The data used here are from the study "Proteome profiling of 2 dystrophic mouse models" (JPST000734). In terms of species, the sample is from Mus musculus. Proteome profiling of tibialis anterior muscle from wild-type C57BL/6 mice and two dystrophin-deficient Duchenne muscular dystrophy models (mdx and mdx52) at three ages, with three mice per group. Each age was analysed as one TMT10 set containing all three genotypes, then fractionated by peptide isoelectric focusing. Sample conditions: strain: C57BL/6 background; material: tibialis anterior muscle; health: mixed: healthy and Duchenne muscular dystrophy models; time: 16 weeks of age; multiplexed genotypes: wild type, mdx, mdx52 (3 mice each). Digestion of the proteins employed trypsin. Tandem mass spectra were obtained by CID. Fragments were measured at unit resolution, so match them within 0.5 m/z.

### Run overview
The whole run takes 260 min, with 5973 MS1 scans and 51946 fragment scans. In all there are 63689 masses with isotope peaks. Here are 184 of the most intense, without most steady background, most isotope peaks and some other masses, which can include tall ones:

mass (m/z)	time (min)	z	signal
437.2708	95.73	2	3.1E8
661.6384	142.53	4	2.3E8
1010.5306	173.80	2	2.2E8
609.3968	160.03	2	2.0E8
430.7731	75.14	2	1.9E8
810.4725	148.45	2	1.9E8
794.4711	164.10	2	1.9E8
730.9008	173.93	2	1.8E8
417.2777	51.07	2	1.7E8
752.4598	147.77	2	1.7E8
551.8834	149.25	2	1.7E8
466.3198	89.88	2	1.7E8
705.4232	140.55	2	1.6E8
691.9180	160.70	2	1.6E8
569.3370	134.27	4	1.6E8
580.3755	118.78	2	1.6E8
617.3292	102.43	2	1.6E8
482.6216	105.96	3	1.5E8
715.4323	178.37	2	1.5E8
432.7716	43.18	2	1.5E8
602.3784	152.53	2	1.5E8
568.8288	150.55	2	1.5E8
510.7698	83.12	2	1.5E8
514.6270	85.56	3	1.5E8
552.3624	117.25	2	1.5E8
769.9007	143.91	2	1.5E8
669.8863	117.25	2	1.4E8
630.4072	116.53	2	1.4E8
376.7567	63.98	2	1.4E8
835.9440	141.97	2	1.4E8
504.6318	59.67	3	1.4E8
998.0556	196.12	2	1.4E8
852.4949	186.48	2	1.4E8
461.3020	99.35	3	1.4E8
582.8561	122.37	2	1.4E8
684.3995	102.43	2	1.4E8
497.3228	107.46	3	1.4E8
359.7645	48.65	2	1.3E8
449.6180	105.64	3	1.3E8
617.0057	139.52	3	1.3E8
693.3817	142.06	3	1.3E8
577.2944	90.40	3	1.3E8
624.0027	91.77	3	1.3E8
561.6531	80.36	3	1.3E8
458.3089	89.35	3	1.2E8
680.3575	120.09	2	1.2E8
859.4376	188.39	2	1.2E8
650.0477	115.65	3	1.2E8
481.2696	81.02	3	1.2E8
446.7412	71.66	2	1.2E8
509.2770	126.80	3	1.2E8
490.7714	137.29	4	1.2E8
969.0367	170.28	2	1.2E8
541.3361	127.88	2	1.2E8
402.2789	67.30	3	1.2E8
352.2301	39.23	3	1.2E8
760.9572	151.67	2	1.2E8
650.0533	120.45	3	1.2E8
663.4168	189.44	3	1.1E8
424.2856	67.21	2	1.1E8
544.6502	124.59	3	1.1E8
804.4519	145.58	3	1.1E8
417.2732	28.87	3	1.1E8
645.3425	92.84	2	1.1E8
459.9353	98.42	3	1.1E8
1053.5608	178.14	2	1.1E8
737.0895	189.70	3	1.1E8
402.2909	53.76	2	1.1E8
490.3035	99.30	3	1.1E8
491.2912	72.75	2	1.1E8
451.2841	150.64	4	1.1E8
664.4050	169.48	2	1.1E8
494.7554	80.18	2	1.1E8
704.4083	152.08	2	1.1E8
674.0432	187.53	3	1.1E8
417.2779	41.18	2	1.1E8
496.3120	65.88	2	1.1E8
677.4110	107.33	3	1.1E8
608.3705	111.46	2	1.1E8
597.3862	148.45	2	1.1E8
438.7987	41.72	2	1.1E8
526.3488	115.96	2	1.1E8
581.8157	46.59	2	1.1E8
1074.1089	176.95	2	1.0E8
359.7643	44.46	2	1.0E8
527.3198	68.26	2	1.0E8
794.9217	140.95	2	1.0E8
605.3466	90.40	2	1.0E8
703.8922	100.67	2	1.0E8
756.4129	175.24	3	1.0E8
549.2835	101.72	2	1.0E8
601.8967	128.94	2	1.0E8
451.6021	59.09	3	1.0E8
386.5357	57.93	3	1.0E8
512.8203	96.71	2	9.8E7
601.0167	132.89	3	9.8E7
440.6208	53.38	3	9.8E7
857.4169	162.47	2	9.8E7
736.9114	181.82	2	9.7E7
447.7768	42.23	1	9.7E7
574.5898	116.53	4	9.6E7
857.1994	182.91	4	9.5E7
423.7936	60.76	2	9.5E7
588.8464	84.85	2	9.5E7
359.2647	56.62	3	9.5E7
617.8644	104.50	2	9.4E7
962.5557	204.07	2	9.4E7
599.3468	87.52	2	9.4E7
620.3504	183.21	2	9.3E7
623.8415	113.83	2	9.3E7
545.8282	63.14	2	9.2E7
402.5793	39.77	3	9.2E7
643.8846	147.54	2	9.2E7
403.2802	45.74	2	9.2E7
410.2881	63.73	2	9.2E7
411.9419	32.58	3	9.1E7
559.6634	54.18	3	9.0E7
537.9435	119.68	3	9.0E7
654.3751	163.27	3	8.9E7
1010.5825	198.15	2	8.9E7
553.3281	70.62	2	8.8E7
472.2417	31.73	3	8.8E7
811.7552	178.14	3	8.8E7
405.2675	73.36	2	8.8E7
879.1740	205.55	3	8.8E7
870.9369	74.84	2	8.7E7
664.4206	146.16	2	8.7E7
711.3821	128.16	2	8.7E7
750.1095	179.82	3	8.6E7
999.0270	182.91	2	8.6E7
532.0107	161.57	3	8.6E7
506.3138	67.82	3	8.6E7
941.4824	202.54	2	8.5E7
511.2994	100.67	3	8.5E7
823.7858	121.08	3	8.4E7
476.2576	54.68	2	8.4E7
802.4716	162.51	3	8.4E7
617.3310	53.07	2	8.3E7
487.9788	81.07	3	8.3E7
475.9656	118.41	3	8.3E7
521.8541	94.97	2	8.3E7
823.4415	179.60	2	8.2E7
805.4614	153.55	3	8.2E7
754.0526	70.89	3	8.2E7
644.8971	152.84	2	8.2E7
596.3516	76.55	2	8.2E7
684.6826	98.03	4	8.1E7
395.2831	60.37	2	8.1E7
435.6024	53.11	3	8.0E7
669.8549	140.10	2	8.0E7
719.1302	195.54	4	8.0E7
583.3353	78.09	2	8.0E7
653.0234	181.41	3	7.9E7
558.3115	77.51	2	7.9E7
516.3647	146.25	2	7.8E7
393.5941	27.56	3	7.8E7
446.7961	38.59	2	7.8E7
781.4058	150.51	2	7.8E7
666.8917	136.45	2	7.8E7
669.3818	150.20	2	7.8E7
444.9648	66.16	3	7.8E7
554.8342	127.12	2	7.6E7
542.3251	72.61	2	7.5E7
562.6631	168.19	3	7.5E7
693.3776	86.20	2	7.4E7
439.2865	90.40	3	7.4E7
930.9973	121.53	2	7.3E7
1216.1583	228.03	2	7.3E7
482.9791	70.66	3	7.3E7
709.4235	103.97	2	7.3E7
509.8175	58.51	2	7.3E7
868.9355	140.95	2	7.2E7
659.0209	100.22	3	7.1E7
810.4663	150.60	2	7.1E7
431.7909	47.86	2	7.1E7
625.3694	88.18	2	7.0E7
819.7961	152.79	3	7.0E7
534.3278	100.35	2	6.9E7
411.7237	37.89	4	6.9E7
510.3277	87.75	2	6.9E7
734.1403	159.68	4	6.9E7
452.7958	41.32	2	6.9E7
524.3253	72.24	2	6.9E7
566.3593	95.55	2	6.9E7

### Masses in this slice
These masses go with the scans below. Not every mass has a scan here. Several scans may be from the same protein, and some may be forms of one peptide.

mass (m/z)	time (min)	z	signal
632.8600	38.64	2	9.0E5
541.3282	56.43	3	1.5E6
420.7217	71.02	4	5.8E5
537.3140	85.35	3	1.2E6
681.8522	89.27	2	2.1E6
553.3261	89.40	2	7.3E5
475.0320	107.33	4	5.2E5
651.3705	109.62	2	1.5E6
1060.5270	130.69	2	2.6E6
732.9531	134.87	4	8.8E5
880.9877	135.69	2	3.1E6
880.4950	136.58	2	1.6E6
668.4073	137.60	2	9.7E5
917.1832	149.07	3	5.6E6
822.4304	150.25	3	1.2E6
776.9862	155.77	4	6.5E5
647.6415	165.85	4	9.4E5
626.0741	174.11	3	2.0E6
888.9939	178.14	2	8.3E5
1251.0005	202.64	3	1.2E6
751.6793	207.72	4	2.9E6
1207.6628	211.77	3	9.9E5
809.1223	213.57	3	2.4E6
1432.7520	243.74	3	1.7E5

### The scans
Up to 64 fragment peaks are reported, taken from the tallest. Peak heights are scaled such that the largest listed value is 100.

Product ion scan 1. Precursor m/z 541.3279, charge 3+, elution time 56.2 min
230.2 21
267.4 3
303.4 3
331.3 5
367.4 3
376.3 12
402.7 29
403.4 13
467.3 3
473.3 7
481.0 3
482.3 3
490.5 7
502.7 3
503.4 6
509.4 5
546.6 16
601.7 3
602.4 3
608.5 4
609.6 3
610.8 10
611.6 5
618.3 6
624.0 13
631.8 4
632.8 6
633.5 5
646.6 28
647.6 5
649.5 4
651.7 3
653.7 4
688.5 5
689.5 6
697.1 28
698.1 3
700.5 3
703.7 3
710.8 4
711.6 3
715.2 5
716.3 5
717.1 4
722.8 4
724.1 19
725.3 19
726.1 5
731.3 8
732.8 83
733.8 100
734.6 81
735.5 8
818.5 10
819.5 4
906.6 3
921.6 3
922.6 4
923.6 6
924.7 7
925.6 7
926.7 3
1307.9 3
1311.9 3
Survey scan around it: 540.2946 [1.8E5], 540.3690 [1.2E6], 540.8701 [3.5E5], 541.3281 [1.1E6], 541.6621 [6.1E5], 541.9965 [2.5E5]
What each peak is: a1 = 303.4, b1 = 331.3, y1 = 376.3, b2 or y3(2+) = 402.7, y6(2+) = 546.6, y7(2+) = 610.8, b4 = 618.3, b8(2+) = 624.0, y8(2+) = 646.6, b5 = 689.5, y2 = 733.8, b6 = 818.5, b6 M+1 = 819.5
Candidate: (+229.16)-TAESAEAK(+229.16)K(+229.16) (prob. 99%)
Protein: a variant or close relative of Titin (Ttn, A2ASS6)

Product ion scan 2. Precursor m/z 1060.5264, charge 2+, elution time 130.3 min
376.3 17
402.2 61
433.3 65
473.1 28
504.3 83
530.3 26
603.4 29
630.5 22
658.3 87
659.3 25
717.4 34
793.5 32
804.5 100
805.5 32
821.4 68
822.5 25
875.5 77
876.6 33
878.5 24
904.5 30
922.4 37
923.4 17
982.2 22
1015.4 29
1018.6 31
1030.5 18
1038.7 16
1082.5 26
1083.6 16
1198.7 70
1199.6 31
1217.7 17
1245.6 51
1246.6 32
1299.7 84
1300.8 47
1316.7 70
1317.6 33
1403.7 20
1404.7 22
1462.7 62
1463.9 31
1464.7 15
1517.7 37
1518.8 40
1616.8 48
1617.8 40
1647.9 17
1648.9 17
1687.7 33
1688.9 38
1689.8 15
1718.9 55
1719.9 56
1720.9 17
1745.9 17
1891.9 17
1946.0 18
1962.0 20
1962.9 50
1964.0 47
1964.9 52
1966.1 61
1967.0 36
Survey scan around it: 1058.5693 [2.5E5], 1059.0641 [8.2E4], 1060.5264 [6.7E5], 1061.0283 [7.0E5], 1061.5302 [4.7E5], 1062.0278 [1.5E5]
What each peak is: y1 = 376.3, b2 = 402.2, y2 = 433.3, b3 = 473.1, y3 = 504.3, b4 = 530.3, y4 = 603.4, a5 = 630.5, b5 = 658.3, b5 M+1 = 659.3, y5 = 717.4, y6 = 804.5, y6 M+1 = 805.5, b6 = 821.4, b6 M+1 = 822.5, y7 = 875.5, y7 M+1 = 876.6, b7-H2O = 904.5, b7 = 922.4, b7 M+1 = 923.4, y8 = 1038.7, b8 = 1082.5, b8 M+1 = 1083.6, y9 = 1198.7, y9 M+1 = 1199.6, b9 = 1245.6, b9 M+1 = 1246.6, y10 = 1299.7, y10 M+1 = 1300.8, b10 = 1316.7, b10 M+1 = 1317.6, b11 = 1403.7, b11 M+1 = 1404.7, y11 = 1462.7, y11 M+1 = 1463.9, b12 = 1517.7, b12 M+1 = 1518.8, b13 = 1616.8, b13 M+1 = 1617.8, y13 = 1647.9, y13 M+1 = 1648.9, b14 = 1687.7, b14 M+1 = 1688.9, y14 = 1718.9, y14 M+1 = 1719.9
Candidate: (+229.16)-GDAGQYTC(+57.02)YASNVAGK(+229.16) (prob. 99%)
Protein: Titin (Ttn, A2ASS6)

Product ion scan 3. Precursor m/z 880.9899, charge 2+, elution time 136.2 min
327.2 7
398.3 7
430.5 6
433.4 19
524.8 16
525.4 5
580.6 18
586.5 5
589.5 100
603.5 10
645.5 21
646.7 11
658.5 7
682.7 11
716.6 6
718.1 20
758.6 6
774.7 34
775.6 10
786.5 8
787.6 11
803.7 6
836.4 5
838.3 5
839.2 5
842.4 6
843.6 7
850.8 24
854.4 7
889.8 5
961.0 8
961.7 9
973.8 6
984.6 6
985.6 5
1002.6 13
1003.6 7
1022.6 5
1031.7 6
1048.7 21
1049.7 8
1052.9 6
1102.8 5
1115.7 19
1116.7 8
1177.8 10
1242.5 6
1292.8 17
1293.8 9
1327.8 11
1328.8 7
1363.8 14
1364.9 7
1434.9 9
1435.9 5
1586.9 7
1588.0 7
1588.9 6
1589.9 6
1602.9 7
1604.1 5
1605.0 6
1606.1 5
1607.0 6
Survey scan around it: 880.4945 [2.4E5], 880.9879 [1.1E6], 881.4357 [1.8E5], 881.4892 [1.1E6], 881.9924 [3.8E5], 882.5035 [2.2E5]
What each peak is: y2 = 433.4, y4 = 645.5, b4 = 658.5, y5 = 758.6, b5 = 787.6, y7 = 973.8, b7-H2O = 984.6, b7 = 1002.6, b7 M+1 = 1003.6, y8 = 1102.8, b8 = 1115.7, b8 M+1 = 1116.7, b10 = 1327.8, b10 M+1 = 1328.8
Candidate: (+229.16)-SLVEESQLPDGK(+229.16) with an M+1 precursor (prob. 65%) or something unlisted (prob. 35%)
Protein: Titin (Ttn, A2ASS6), if the peptide is right

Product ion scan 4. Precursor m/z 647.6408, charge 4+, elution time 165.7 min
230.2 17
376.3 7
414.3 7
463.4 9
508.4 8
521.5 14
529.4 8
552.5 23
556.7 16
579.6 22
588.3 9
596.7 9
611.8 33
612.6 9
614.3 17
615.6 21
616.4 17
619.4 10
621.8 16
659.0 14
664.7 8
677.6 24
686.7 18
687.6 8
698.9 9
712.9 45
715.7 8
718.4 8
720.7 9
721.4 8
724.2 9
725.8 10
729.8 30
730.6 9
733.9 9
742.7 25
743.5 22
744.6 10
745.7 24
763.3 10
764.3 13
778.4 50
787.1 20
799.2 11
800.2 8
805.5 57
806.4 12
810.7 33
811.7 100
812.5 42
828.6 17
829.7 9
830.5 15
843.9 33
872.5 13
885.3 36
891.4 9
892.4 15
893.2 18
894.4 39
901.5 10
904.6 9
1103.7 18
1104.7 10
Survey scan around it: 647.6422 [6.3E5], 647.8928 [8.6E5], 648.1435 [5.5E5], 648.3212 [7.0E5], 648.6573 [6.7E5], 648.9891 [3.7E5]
What each peak is: b2 = 414.3, y7(2+) = 552.5, b7(2+) = 579.6, b4 = 614.3, b9-H2O(2+) = 677.6, b9(2+) = 686.7, b14(3+) = 729.8, y16(3+) = 763.3, b16(3+) = 805.5, y11(2+) = 894.4, y7 = 1103.7, y7 M+1 = 1104.7
Candidate: (+229.16)-ALAEEGK(+229.16)ITIPTFK(+229.16)PER (prob. 99%)
Protein: Titin (Ttn, A2ASS6)

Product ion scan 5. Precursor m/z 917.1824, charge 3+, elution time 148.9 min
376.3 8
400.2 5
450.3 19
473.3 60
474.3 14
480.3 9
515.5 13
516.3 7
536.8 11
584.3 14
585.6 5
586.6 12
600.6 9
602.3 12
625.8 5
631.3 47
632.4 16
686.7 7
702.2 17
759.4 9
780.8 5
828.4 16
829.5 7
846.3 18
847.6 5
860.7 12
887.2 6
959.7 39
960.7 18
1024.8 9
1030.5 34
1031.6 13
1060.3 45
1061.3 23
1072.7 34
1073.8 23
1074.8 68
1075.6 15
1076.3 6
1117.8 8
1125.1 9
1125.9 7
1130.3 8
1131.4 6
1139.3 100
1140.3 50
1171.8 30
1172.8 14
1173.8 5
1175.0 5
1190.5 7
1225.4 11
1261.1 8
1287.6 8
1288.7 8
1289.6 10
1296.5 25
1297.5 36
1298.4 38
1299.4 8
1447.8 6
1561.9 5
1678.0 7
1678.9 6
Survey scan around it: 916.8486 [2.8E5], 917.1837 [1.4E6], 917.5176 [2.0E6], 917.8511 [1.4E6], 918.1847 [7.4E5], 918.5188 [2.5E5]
What each peak is: y1 = 376.3, y2 = 473.3, y2 M+1 = 474.3, y4(2+) = 480.3, y5(2+) = 536.8, y3-H2O = 584.3, y6(2+) = 586.6, y3 = 602.3, b4 = 631.3, b4 M+1 = 632.4, y8(2+) = 686.7, b6 = 759.4, b7-H2O = 828.4, b7-H2O M+1 = 829.5, b7 = 846.3, y11(2+) = 860.7, y4 = 959.7, y4 M+1 = 960.7, y15(2+) = 1024.8, b9 = 1030.5, b9 M+1 = 1031.6, y16(2+) = 1060.3, y5 = 1072.7, y5 M+1 = 1073.8, b17(2+) = 1074.8, y17(2+) = 1117.8, b18-H2O(2+) = 1130.3, b18(2+) = 1139.3, y6 = 1171.8, y6 M+1 = 1172.8, b10 = 1190.5, y19(2+) = 1225.4, b15 = 1678.0, b15 M+1 = 1678.9
Candidate: (+229.16)-ATNDAGSALC(+57.02)TSSIVIK(+229.16)EPK(+229.16) (prob. 99%)
Protein: Titin (Ttn, A2ASS6)

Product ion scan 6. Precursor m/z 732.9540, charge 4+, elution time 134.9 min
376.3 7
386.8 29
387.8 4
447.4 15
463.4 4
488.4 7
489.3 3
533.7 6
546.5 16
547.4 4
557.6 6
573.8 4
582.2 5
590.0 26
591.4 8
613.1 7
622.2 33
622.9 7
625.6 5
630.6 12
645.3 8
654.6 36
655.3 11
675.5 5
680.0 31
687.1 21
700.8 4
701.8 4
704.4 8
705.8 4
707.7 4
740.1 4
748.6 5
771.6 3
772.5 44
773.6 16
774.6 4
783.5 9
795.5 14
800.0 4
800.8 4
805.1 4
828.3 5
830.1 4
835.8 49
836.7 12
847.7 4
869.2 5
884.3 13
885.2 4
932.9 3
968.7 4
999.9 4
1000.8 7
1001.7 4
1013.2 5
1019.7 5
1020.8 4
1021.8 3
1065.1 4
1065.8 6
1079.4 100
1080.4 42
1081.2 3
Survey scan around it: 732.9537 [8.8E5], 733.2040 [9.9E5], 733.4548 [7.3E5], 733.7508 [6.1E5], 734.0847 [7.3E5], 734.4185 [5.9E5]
What each peak is: y1 = 376.3, y5(2+) = 386.8, y2 = 447.4, y3 = 546.5, y3 M+1 = 547.4, b10(3+) = 590.0, b11(3+) = 622.2, y10(2+) = 630.6, b12(3+) = 654.6, y4 = 675.5, b13(3+) = 687.1, y5 = 772.5, y5 M+1 = 773.6, b9(2+) = 835.8, b10(2+) = 884.3, y7 = 968.7, y8 = 1065.8, b14(2+) = 1079.4
Candidate: (+229.16)-VVTK(+229.16)PK(+229.16)EEAPPPPVPEVAK(+229.16) (prob. 99%)
Protein: a variant or close relative of Titin (Ttn, A2ASS6)

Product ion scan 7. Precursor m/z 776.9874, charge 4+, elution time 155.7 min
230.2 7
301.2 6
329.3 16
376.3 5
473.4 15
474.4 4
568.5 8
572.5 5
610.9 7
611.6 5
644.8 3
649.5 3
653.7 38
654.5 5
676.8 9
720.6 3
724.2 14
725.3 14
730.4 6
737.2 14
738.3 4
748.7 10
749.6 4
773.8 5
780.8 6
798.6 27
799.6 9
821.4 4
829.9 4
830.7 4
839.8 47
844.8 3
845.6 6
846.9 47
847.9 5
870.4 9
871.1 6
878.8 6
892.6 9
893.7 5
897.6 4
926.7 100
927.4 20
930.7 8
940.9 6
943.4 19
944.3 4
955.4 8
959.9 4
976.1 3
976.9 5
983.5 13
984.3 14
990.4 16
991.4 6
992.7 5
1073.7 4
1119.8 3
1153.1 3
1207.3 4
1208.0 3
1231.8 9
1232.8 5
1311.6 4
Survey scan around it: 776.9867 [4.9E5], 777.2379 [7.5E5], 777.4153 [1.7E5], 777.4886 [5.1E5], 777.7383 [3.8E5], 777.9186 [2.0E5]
What each peak is: a1 = 301.2, b1 = 329.3, y1 = 376.3, y2 = 473.4, y2 M+1 = 474.4, b4 = 568.5, y3 = 572.5, y8(2+) = 676.8, b10(2+) = 724.2, y9(2+) = 725.3, b15(3+) = 737.2, y10(2+) = 773.8, y5 = 798.6, y5 M+1 = 799.6, y17(3+) = 846.9, y18(3+) = 870.4, y6 = 897.6, y13(2+) = 943.4
Candidate: (+229.16)-VPAAPPTK(+229.16)PEIPPPK(+229.16)VPEVPK(+229.16) (prob. 99%)
Protein: a variant or close relative of Titin (Ttn, A2ASS6)

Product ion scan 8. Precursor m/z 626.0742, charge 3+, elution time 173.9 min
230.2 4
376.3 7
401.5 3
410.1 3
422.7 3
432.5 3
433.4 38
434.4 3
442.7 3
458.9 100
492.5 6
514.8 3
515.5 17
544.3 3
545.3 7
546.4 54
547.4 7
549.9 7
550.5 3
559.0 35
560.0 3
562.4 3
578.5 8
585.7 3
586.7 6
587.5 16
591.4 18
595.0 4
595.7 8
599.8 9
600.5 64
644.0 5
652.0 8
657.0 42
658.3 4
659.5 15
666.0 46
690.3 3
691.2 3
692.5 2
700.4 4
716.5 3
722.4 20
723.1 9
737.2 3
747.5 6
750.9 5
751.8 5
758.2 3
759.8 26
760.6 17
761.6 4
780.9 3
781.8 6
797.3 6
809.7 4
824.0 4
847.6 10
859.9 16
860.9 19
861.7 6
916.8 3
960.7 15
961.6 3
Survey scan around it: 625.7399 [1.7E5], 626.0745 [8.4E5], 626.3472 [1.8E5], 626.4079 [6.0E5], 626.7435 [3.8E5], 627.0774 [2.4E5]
What each peak is: y1 = 376.3, y2 = 433.4, y2 M+1 = 434.4, b4(2+) = 458.9, b5(2+) = 515.5, y3 = 546.4, y3 M+1 = 547.4, b6(2+) = 559.0, b1 = 587.5, b7-H2O(2+) = 600.5, b8-H2O(2+) = 657.0, y4 = 659.5, b8(2+) = 666.0, b9(2+) = 722.4, y6 = 847.6, b4 = 916.8, y7 = 960.7, y7 M+1 = 961.6
Candidate: (+229.16)-K(+229.16)LTDISTIIGK(+229.16) (prob. 99%)
Protein: Titin (Ttn, A2ASS6)

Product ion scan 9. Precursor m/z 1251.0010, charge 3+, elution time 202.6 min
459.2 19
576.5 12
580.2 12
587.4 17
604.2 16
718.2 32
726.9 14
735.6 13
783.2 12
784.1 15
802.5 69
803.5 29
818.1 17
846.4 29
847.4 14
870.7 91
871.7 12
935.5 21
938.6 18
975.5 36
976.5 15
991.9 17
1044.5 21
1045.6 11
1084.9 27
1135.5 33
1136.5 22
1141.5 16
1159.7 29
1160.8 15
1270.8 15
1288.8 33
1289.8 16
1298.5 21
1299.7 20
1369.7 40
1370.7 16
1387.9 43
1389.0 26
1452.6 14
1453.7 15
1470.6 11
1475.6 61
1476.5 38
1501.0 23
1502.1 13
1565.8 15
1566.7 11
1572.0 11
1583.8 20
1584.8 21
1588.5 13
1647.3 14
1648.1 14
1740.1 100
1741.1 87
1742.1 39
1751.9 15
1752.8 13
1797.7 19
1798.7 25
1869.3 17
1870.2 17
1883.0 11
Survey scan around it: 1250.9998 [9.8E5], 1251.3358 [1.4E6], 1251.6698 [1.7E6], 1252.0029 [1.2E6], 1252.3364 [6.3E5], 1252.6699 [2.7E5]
What each peak is: b2 = 459.2, y3 = 576.5, b4 = 587.4, y5 = 802.5, y5 M+1 = 803.5, b6 = 846.4, b6 M+1 = 847.4, y12(2+) = 870.7, b7 = 975.5, b7 M+1 = 976.5, y14(2+) = 991.9, y16(2+) = 1084.9, b8 = 1135.5, b8 M+1 = 1136.5, y17(2+) = 1141.5, y6 = 1159.7, y6 M+1 = 1160.8, y7-H2O = 1270.8, y7 = 1288.8, y7 M+1 = 1289.8, b9 = 1298.5, b9 M+1 = 1299.7, b10 = 1369.7, b10 M+1 = 1370.7, y8 = 1387.9, b11-H2O = 1452.6, y22(2+) or b11-NH3 = 1453.7, b11 = 1470.6, b23(2+) = 1475.6, y9 = 1501.0, y9 M+1 = 1502.1, b12-H2O = 1565.8, y10 = 1572.0, b12 = 1583.8, b12 M+1 = 1584.8, b25(2+) = 1588.5, y26(2+) = 1647.3, y12 = 1740.1, y12 M+1 = 1741.1, y13 = 1869.3, y13 M+1 = 1870.2, b15 = 1883.0
Candidate: (+229.16)-NDAGMQEC(+57.02)YATLSVLEPAAIVEK(+229.16)PESIK(+229.16) (prob. 99%)
Protein: Titin (Ttn, A2ASS6)

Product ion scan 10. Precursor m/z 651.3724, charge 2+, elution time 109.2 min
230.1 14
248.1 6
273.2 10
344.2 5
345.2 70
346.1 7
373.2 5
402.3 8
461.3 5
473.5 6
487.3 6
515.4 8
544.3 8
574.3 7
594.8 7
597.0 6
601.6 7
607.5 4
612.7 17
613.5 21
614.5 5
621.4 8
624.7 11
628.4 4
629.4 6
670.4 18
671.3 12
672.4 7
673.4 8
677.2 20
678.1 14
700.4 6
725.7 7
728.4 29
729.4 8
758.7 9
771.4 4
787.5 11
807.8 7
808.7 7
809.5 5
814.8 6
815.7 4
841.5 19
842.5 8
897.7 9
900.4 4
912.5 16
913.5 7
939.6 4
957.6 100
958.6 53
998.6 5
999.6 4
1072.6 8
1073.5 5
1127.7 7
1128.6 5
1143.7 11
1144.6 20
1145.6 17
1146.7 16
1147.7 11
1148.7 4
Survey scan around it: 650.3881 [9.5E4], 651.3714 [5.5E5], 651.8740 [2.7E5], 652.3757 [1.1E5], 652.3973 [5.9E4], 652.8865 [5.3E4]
What each peak is: b1 = 345.2, y3-NH3 = 373.2, b2 = 402.3, y4 = 461.3, a3 = 487.3, b3 = 515.4, y5 = 574.3, b4 = 629.4, y6 = 673.4, a5 = 700.4, b5 = 728.4, b5 M+1 = 729.4, y7 = 787.5, b6 = 841.5, b6 M+1 = 842.5, b7 = 912.5, b7 M+1 = 913.5, y9-H2O = 939.6, y9 = 957.6, y9 M+1 = 958.6, b8 = 999.6, b9 = 1127.7, b9 M+1 = 1128.6
Candidate: (+229.16)-N(+0.98)GINVIASQR (prob. 99%)
Protein: Titin (Ttn, A2ASS6)

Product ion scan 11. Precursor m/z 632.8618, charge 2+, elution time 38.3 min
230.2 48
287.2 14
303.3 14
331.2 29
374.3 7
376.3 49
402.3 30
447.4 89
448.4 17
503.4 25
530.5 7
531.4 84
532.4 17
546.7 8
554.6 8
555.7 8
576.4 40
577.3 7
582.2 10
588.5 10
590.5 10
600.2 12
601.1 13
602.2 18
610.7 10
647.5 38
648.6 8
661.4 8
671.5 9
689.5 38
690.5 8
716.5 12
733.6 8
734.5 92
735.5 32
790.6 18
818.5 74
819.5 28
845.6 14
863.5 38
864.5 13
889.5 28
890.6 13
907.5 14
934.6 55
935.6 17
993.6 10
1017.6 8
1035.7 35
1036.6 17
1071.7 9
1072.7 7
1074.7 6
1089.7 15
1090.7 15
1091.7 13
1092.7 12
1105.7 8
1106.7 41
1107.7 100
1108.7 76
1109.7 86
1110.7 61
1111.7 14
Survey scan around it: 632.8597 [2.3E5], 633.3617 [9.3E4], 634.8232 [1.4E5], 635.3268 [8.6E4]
Against scan 1, this peptide measures about 357.25 Da lighter. The peaks in common include scan 1's b1, b5, b6 and y1.
What each peak is: a1 = 303.3, b1 = 331.2, a2 = 374.3, y1 = 376.3, b2 = 402.3, y2 = 447.4, y2 M+1 = 448.4, a3 = 503.4, b3 = 531.4, b3 M+1 = 532.4, y3 = 576.4, y3 M+1 = 577.3, y4 = 647.5, y4 M+1 = 648.6, a5 = 661.4, b5-H2O = 671.5, b5 = 689.5, b5 M+1 = 690.5, y5-H2O = 716.5, y5 = 734.5, y5 M+1 = 735.5, b6 = 818.5, b6 M+1 = 819.5, y6-H2O = 845.6, y6 = 863.5, y6 M+1 = 864.5, b7 = 889.5, b7 M+1 = 890.6, y7 = 934.6, y7 M+1 = 935.6
Candidate: (+229.16)-TAESAEAK(+229.16) (prob. 99%)
Protein: a variant or close relative of Titin (Ttn, A2ASS6)

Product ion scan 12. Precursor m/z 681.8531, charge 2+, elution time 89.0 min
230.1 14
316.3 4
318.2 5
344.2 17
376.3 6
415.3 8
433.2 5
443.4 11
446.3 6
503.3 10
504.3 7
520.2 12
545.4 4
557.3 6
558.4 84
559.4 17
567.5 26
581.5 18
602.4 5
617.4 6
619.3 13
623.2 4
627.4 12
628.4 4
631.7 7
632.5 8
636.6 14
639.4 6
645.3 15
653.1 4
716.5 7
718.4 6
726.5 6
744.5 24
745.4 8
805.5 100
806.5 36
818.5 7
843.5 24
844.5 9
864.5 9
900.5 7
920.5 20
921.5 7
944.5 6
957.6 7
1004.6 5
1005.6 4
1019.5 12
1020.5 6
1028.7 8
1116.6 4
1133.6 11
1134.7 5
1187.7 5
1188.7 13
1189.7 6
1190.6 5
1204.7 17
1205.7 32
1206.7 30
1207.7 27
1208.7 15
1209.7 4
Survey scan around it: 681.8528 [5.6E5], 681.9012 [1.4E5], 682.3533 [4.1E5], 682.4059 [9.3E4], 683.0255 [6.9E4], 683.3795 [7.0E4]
What each peak is: a1 = 316.3, y2-NH3 = 318.2, b1 = 344.2, a2 = 415.3, b2 = 443.4, y4-NH3 = 446.3, y5-NH3 = 503.3, y5 = 520.2, b3 = 558.4, b3 M+1 = 559.4, y6-NH3 = 602.4, a4 = 617.4, y6 = 619.3, b4-H2O = 627.4, b4 = 645.3, a5 = 716.5, y7 = 718.4, b5-H2O = 726.5, b5 = 744.5, b5 M+1 = 745.4, y8 = 805.5, y8 M+1 = 806.5, b6 = 843.5, b6 M+1 = 844.5, b7 = 900.5, y9 = 920.5, y9 M+1 = 921.5, b8 = 957.6, y10 = 1019.5, y10 M+1 = 1020.5, b9 = 1028.7, b10 = 1188.7, b10 M+1 = 1189.7
Candidate: (+229.16)-NVDSVVGGAC(+57.02)R (prob. 99%)
Protein: Titin (Ttn, A2ASS6)

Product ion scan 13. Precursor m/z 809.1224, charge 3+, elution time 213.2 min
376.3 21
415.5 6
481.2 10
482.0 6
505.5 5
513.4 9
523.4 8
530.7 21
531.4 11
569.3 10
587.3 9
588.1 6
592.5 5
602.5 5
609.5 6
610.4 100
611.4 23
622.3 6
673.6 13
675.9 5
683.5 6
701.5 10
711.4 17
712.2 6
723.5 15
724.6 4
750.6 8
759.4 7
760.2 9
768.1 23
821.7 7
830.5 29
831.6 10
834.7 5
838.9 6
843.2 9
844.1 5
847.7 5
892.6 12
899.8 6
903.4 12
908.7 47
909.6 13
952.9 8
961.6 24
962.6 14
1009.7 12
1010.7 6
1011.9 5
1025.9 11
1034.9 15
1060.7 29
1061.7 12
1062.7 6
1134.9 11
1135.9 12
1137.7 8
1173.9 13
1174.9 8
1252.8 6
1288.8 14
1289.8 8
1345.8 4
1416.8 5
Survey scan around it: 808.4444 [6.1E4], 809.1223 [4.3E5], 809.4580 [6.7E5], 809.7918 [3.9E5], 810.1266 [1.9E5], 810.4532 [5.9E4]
What each peak is: y1 = 376.3, y7(2+) = 505.5, y2 = 513.4, y9(2+) = 569.3, b9(2+) = 587.3, y3-H2O = 592.5, b4 = 602.5, y3 = 610.4, y3 M+1 = 611.4, b11(2+) = 673.6, b5 = 701.5, y4 = 723.5, y4 M+1 = 724.6, b13-H2O(2+) = 750.6, b6 = 830.5, b6 M+1 = 831.6, b15-H2O(2+) = 843.2, b16(2+) or y6 = 908.7, b7 = 961.6, b7 M+1 = 962.6, y7 = 1009.7, y7 M+1 = 1010.7, b18(2+) = 1025.9, b8 = 1060.7, b8 M+1 = 1061.7, y9 = 1137.7, y10 = 1252.8, b10 = 1288.8, b10 M+1 = 1289.8, b11 = 1345.8, b12 = 1416.8
Candidate: (+229.16)-SIATVEMVIDGATGQLPHK(+229.16) (prob. 99%)
Protein: Titin (Ttn, A2ASS6)

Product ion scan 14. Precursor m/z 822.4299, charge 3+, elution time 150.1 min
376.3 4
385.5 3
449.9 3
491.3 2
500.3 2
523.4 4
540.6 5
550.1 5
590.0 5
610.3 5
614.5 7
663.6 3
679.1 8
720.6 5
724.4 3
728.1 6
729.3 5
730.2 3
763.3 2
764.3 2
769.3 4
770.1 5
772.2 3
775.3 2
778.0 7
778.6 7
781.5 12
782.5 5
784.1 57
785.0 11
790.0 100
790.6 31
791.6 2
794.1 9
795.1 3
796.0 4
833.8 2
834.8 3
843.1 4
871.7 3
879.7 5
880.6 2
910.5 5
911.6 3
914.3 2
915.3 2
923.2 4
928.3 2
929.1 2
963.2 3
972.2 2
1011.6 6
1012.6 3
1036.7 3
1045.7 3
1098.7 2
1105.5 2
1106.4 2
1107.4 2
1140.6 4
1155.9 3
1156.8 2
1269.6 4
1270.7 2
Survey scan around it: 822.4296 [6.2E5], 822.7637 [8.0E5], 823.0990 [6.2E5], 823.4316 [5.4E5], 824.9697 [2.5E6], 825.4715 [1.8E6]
What each peak is: y1 = 376.3, b3-H3PO4(2+) = 385.5, b4-H3PO4(2+) = 449.9, b5-H3PO4(2+) = 500.3, y2 = 523.4, b6-H3PO4(2+) = 550.1, y3 = 610.3, b7-H3PO4(2+) = 614.5, b7(2+) = 663.6, b8-H3PO4(2+) = 679.1, y4 = 724.4, b8(2+) = 728.1, b9(2+) = 778.6, y5 = 781.5, y5 M+1 = 782.5, prec-H3PO4(3+) = 790.0, b10-H3PO4(2+) = 794.1, b10(2+) = 843.1, b12-H3PO4(2+) = 879.7, y6 = 910.5, y6 M+1 = 911.6, b13-H3PO4(2+) = 923.2, b13(2+) = 972.2, y7 = 1011.6, y7 M+1 = 1012.6, b14(2+) = 1045.7, b6-H3PO4 = 1098.7, y8 = 1140.6, y9 = 1269.6, y9 M+1 = 1270.7
Candidate: (+229.16)-K(+229.16)LS(+79.97)ETVEETEGNSFK(+229.16) (prob. 90%) or (+229.16)-K(+229.16)LSET(+79.97)VEETEGNSFK(+229.16) (prob. 5%)
Protein: Titin (Ttn, A2ASS6)

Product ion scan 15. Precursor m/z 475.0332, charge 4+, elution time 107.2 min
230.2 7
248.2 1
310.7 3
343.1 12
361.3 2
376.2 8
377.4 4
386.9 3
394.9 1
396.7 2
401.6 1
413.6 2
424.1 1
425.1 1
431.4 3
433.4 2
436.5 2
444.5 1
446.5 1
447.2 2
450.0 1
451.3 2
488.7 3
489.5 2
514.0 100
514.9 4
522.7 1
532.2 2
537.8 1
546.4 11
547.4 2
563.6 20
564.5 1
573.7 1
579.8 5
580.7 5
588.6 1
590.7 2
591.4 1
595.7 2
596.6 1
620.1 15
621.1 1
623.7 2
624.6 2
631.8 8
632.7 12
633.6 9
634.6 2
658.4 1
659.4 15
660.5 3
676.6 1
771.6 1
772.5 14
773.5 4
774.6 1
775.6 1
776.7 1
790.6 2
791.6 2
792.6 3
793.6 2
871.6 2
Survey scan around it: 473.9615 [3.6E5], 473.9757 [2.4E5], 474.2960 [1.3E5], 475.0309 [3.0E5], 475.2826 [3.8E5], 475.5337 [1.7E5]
What each peak is: y6(3+) = 343.1, y7(3+) = 376.2, b2 = 431.4, b6(2+) = 436.5, y6(2+) = 514.0, b3 = 546.4, b3 M+1 = 547.4, y7(2+) = 563.6, y8(2+) = 620.1, b4 = 659.4, b4 M+1 = 660.5, b5 = 772.5, b5 M+1 = 773.5, y4 = 792.6, b6 = 871.6
Candidate: (+229.16)-NSDIIVPHK(+229.16)YPR (prob. 99%)
Protein: Titin (Ttn, A2ASS6)

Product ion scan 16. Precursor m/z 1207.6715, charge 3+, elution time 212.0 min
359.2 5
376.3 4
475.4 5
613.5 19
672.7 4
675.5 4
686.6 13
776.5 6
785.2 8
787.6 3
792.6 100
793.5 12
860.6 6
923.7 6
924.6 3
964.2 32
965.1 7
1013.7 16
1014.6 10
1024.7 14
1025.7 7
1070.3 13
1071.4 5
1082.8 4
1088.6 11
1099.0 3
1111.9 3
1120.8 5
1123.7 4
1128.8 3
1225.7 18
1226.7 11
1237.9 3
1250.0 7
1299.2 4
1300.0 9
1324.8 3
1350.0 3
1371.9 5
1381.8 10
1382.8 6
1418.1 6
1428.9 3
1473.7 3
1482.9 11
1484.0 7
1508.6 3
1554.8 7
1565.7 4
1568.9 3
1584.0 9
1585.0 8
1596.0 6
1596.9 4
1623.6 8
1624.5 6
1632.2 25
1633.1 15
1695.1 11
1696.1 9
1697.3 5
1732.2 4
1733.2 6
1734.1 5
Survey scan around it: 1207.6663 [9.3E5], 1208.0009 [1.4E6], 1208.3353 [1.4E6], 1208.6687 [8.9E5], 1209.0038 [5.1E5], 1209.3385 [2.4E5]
What each peak is: b1 = 359.2, y1 = 376.3, y2 = 475.4, y4 = 675.5, b8(2+) = 686.6, y5 = 776.5, b5 = 787.6, b10(2+) = 792.6, y6 = 923.7, y6 M+1 = 924.6, b13(2+) = 964.2, b14(2+) = 1013.7, y7 = 1024.7, y7 M+1 = 1025.7, b15(2+) = 1070.3, y26(3+) = 1088.6, b16(2+) = 1120.8, y8 = 1123.7, y9 = 1237.9, b20(2+) = 1299.2, y10 = 1324.8, b8 = 1371.9, y11 = 1381.8, y11 M+1 = 1382.8, y22(2+) = 1418.1, y12 = 1482.9, y12 M+1 = 1484.0, b10 = 1584.0, b10 M+1 = 1585.0, y13 = 1596.0, y13 M+1 = 1596.9, y26(2+) = 1632.2, y14 = 1695.1, y14 M+1 = 1696.1
Candidate: (+229.16)-EPPSFVQK(+229.16)PDPMDVLTGSNVTFTSIVK(+229.16) (prob. 99%)
Protein: Titin (Ttn, A2ASS6)

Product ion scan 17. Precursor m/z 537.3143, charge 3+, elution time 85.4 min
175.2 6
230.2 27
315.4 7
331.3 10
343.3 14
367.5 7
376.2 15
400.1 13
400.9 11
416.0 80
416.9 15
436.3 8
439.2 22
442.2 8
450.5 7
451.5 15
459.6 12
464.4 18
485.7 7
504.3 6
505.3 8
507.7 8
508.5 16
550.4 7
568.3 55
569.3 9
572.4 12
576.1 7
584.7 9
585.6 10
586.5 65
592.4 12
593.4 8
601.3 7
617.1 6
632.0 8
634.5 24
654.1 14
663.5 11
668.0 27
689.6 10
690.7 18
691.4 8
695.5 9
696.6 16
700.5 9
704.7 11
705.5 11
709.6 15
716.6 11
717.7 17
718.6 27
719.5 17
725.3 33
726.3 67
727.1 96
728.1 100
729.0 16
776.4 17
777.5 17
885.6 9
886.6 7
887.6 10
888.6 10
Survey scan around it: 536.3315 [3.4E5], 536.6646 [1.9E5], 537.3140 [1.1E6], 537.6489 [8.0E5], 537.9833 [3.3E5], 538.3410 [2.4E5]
What each peak is: y1 = 175.2, a1 = 315.4, b1 = 343.3, y3 = 439.2, b2 = 442.2, b4(2+) = 464.4, y4-H2O = 550.4, y4 = 568.3, y4 M+1 = 569.3, y7(2+) = 584.7, b6(2+) = 586.5, y8(2+) = 634.5, b7(2+) = 668.0, b8-H2O(2+) = 709.6, b8(2+) = 718.6
Candidate: (+229.16)-IVK(+229.16)QDEYTR (prob. 99%)
Protein: Titin (Ttn, A2ASS6)

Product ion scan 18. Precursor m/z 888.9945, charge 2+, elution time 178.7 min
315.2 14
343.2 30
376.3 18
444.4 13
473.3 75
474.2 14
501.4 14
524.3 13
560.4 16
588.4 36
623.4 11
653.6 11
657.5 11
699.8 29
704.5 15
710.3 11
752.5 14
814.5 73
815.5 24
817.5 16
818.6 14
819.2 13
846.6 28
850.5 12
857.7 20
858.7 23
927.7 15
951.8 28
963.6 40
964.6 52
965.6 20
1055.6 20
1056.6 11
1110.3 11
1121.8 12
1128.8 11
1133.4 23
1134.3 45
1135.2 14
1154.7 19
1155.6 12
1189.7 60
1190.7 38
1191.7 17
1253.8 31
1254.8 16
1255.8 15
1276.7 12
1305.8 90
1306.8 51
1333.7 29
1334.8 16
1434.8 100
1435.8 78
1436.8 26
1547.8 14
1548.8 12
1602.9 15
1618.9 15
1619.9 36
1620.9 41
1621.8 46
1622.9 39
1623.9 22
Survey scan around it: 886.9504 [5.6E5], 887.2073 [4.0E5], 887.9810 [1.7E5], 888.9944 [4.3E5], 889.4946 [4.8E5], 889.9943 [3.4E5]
What each peak is: a1 = 315.2, b1 = 343.2, b2 = 444.4, a3 = 473.3, b3 = 501.4, y3 = 524.3, a4 = 560.4, b4 = 588.4, y4 = 623.4, a5 = 657.5, y5-H2O = 704.5, b6 = 814.5, b6 M+1 = 815.5, y6 = 850.5, b7 = 927.7, y7 = 963.6, b8 = 1055.6, b8 M+1 = 1056.6, b9 = 1154.7, b9 M+1 = 1155.6, y9 = 1189.7, y9 M+1 = 1190.7, b10 = 1253.8, b10 M+1 = 1254.8, y10 = 1276.7, y11 = 1333.7, y11 M+1 = 1334.8, y12 = 1434.8, y12 M+1 = 1435.8, b12 = 1602.9
Candidate: (+229.16)-ITGSPEIQVVWYR (prob. 99%)
Protein: Titin (Ttn, A2ASS6)

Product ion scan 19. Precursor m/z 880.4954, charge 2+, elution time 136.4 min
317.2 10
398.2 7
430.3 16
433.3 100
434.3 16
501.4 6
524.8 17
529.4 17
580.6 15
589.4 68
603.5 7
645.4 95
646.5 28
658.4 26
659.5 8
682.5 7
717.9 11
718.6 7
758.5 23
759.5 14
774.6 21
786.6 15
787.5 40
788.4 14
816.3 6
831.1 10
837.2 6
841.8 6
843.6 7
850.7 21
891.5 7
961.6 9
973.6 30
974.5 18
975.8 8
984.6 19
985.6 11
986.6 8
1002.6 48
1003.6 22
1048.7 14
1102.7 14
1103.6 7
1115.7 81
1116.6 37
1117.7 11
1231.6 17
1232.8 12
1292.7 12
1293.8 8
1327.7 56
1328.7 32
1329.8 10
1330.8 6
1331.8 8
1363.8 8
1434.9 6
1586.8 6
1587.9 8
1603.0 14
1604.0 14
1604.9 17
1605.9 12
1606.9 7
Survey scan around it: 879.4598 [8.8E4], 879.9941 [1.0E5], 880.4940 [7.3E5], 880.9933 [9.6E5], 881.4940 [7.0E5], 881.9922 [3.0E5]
What each peak is: b1 = 317.2, b2 = 430.3, y2 = 433.3, y2 M+1 = 434.3, a3 = 501.4, b3 = 529.4, y4 = 645.4, y4 M+1 = 646.5, b4 = 658.4, b4 M+1 = 659.5, y5 = 758.5, b5 = 787.5, b5 M+1 = 788.4, y7 = 973.6, y7 M+1 = 974.5, b7-H2O = 984.6, b7-H2O M+1 = 985.6, b7 = 1002.6, b7 M+1 = 1003.6, y8 = 1102.7, y8 M+1 = 1103.6, b8 = 1115.7, b8 M+1 = 1116.6, y9 = 1231.6, y9 M+1 = 1232.8, b10 = 1327.7, b10 M+1 = 1328.7
Candidate: (+229.16)-SLVEESQLPDGK(+229.16) (prob. 99%)
Protein: Titin (Ttn, A2ASS6)

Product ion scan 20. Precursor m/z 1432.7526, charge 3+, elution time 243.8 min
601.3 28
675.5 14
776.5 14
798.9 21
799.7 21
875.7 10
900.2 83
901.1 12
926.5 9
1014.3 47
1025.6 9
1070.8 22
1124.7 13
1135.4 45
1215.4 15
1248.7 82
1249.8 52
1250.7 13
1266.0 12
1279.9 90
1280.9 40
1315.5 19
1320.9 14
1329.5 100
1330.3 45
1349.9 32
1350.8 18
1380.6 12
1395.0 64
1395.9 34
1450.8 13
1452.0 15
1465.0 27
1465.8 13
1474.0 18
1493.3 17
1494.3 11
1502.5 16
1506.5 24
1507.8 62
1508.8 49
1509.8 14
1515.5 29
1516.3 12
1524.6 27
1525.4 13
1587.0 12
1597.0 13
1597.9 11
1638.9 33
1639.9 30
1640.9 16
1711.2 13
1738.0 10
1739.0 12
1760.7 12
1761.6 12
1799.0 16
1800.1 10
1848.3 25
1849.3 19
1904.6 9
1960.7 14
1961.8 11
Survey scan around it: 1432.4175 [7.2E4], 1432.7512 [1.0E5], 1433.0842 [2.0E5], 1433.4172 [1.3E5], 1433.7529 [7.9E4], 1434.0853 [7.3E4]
What each peak is: b3 = 601.3, y3 or y9(2+) = 675.5, y4 = 776.5, b10(2+) = 798.9, y5 = 875.7, b12(2+) = 900.2, b6 = 926.5, y15(2+) or b14(2+) = 1014.3, b7 = 1025.6, b15(2+) = 1070.8, b8 = 1124.7, b16(2+) or y17(2+) = 1135.4, b17(2+) = 1215.4, y8 = 1248.7, y8 M+1 = 1249.8, b18(2+) = 1279.9, b19(2+) = 1329.5, y9 = 1349.9, y9 M+1 = 1350.8, b20(2+) = 1395.0, y10 = 1450.8, b22-H2O(2+) or b9-NH3 = 1465.0, b22(2+) = 1474.0, y11 = 1507.8, y11 M+1 = 1508.8, b23(2+) = 1524.6, b10 = 1597.0, b10 M+1 = 1597.9, y12 = 1638.9, y12 M+1 = 1639.9, b26(2+) = 1711.2, y13 = 1738.0, y13 M+1 = 1739.0, b27(2+) = 1760.7, b12 = 1799.0, b12 M+1 = 1800.1, y28(2+) = 1848.3, b30(2+) = 1960.7
Candidate: (+229.16)-ELEPVEVVK(+229.16)DSDVELEC(+57.02)EVMGTTPFEVTWLK(+229.16) with an M+1 precursor (prob. 99%)
Protein: Titin (Ttn, A2ASS6)

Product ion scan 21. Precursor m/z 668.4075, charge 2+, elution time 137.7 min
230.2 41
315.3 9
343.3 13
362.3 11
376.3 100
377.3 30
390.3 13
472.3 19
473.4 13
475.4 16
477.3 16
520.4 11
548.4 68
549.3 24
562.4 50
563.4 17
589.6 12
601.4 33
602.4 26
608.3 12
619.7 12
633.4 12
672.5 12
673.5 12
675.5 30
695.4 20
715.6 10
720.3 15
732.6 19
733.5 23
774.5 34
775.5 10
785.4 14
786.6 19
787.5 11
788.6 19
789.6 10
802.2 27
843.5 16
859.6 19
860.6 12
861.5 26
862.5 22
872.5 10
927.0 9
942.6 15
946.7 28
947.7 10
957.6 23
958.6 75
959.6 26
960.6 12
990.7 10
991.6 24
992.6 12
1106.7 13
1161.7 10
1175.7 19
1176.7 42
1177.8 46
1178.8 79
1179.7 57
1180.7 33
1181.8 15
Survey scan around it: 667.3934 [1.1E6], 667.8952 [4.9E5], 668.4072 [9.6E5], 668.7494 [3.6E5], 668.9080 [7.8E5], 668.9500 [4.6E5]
What each peak is: a1 = 362.3, y1 = 376.3, y1 M+1 = 377.3, b1 = 390.3, y2 = 475.4, b2 = 477.3, a3 = 520.4, b3 = 548.4, b3 M+1 = 549.3, y3 = 562.4, y3 M+1 = 563.4, a4 = 633.4, y4 = 675.5, b5 = 774.5, b5 M+1 = 775.5, y5 = 788.6, y5 M+1 = 789.6, b6-H2O = 843.5, y6 = 859.6, y6 M+1 = 860.6, b6 = 861.5, b7-H2O = 942.6, y7 = 946.7, y7 M+1 = 947.7
Candidate: (+229.16)-C(+57.02)SALLSVK(+229.16) (prob. 99%)
Protein: Titin (Ttn, A2ASS6)

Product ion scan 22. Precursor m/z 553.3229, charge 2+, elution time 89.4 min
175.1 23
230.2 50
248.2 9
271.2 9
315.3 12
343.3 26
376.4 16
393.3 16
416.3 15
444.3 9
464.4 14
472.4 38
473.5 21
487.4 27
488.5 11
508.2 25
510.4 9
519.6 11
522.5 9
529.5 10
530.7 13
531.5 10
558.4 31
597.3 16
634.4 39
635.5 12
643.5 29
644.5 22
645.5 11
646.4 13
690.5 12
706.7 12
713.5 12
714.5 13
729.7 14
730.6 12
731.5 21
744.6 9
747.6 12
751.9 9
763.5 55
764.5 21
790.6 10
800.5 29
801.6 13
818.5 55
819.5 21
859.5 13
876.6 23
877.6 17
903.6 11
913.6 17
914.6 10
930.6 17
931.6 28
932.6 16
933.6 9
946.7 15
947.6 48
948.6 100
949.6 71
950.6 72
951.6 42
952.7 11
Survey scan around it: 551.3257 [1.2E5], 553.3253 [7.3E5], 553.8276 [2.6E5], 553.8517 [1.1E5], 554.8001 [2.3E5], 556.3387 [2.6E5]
What each peak is: y1 = 175.1, y2-NH3 = 271.2, a1 = 315.3, b1 = 343.3, a2 or y4-H2O = 444.3, b2 = 472.4, y6 = 634.4, y6 M+1 = 635.5, b5-H2O = 713.5, b5 = 731.5, y7 = 763.5, y7 M+1 = 764.5, b6-H2O = 800.5, b6-H2O M+1 = 801.6, b6 = 818.5, b6 M+1 = 819.5, b7-H2O = 913.6, b7-H2O M+1 = 914.6, b7 = 931.6, b7 M+1 = 932.6
Candidate: (+229.16)-IEATSSLR (prob. 98%)
Protein: Titin (Ttn, A2ASS6)

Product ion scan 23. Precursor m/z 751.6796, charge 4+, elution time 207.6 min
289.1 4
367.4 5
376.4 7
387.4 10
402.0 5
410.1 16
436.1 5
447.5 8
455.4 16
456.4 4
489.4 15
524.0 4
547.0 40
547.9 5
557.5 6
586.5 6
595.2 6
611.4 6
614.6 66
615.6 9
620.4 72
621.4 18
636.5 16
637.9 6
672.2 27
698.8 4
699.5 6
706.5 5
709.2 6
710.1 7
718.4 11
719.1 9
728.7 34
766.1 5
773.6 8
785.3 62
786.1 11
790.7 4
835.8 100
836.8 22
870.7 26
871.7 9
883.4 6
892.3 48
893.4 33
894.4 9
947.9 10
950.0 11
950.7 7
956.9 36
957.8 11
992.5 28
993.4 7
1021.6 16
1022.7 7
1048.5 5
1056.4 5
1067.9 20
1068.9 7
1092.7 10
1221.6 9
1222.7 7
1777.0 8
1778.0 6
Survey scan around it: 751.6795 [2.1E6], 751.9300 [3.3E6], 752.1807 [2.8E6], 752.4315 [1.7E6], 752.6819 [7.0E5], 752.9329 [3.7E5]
What each peak is: y1 = 376.4, y4(2+) = 387.4, y5(2+) = 436.1, y2 = 489.4, b8(2+) = 547.0, y10(3+) = 557.5, y11(3+) = 595.2, y6(2+) = 614.6, b4 = 620.4, b4 M+1 = 621.4, y3 = 636.5, y7(2+) = 672.2, b11(2+) = 718.4, y8(2+) = 728.7, b12-H2O(2+) = 766.1, y4 = 773.6, y9(2+) = 785.3, y10(2+) = 835.8, y5 = 870.7, y5 M+1 = 871.7, y11(2+) = 892.3, y12-H2O(2+) = 947.9, y12(2+) = 956.9, y13(2+) = 992.5, b7 = 1021.6, b7 M+1 = 1022.7, y14(2+) = 1056.4, b15(2+) = 1067.9, b8 = 1092.7, b9 = 1221.6, b9 M+1 = 1222.7, b14 = 1777.0, b14 M+1 = 1778.0
Candidate: (+229.16)-FGADIC(+57.02)QAELTIIDK(+229.16)PHFIK(+229.16) (prob. 99%)
Protein: Titin (Ttn, A2ASS6)

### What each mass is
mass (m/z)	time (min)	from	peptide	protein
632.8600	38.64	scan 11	(+229.16)-TAESAEAK(+229.16)	a variant or close relative of Ttn
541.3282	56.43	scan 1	(+229.16)-TAESAEAK(+229.16)K(+229.16)	a variant or close relative of Ttn
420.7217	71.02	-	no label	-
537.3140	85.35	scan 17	(+229.16)-IVK(+229.16)QDEYTR	Ttn
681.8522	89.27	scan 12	(+229.16)-NVDSVVGGAC(+57.02)R	Ttn
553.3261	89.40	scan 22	(+229.16)-IEATSSLR	Ttn
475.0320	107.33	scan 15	(+229.16)-NSDIIVPHK(+229.16)YPR	Ttn
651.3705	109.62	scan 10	(+229.16)-N(+0.98)GINVIASQR	Ttn
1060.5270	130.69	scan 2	(+229.16)-GDAGQYTC(+57.02)YASNVAGK(+229.16)	Ttn
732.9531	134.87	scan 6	(+229.16)-VVTK(+229.16)PK(+229.16)EEAPPPPVPEVAK(+229.16)	a variant or close relative of Ttn
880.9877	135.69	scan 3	(+229.16)-SLVEESQLPDGK(+229.16) with an M+1 precursor (uncertain)	Ttn, if the peptide is right
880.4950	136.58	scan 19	(+229.16)-SLVEESQLPDGK(+229.16)	Ttn
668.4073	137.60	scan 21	(+229.16)-C(+57.02)SALLSVK(+229.16)	Ttn
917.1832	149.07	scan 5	(+229.16)-ATNDAGSALC(+57.02)TSSIVIK(+229.16)EPK(+229.16)	Ttn
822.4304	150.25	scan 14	(+229.16)-K(+229.16)LS(+79.97)ETVEETEGNSFK(+229.16) (site uncertain)	Ttn
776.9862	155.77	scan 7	(+229.16)-VPAAPPTK(+229.16)PEIPPPK(+229.16)VPEVPK(+229.16)	a variant or close relative of Ttn
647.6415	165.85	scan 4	(+229.16)-ALAEEGK(+229.16)ITIPTFK(+229.16)PER	Ttn
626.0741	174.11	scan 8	(+229.16)-K(+229.16)LTDISTIIGK(+229.16)	Ttn
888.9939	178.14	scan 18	(+229.16)-ITGSPEIQVVWYR	Ttn
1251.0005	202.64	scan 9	(+229.16)-NDAGMQEC(+57.02)YATLSVLEPAAIVEK(+229.16)PESIK(+229.16)	Ttn
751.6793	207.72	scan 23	(+229.16)-FGADIC(+57.02)QAELTIIDK(+229.16)PHFIK(+229.16)	Ttn
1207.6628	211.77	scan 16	(+229.16)-EPPSFVQK(+229.16)PDPMDVLTGSNVTFTSIVK(+229.16)	Ttn
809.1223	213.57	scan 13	(+229.16)-SIATVEMVIDGATGQLPHK(+229.16)	Ttn
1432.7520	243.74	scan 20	(+229.16)-ELEPVEVVK(+229.16)DSDVELEC(+57.02)EVMGTTPFEVTWLK(+229.16) with an M+1 precursor	Ttn

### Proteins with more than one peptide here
- Scans 1, 2, 4, 5, 6, 7, 8, 9, 10, 11, 12, 13, 14, 15, 16, 17, 18, 19, 20, 21, 22 and 23: 22 peptides of Titin (Ttn, A2ASS6) or of its close relatives. Scan 3 may belong here too.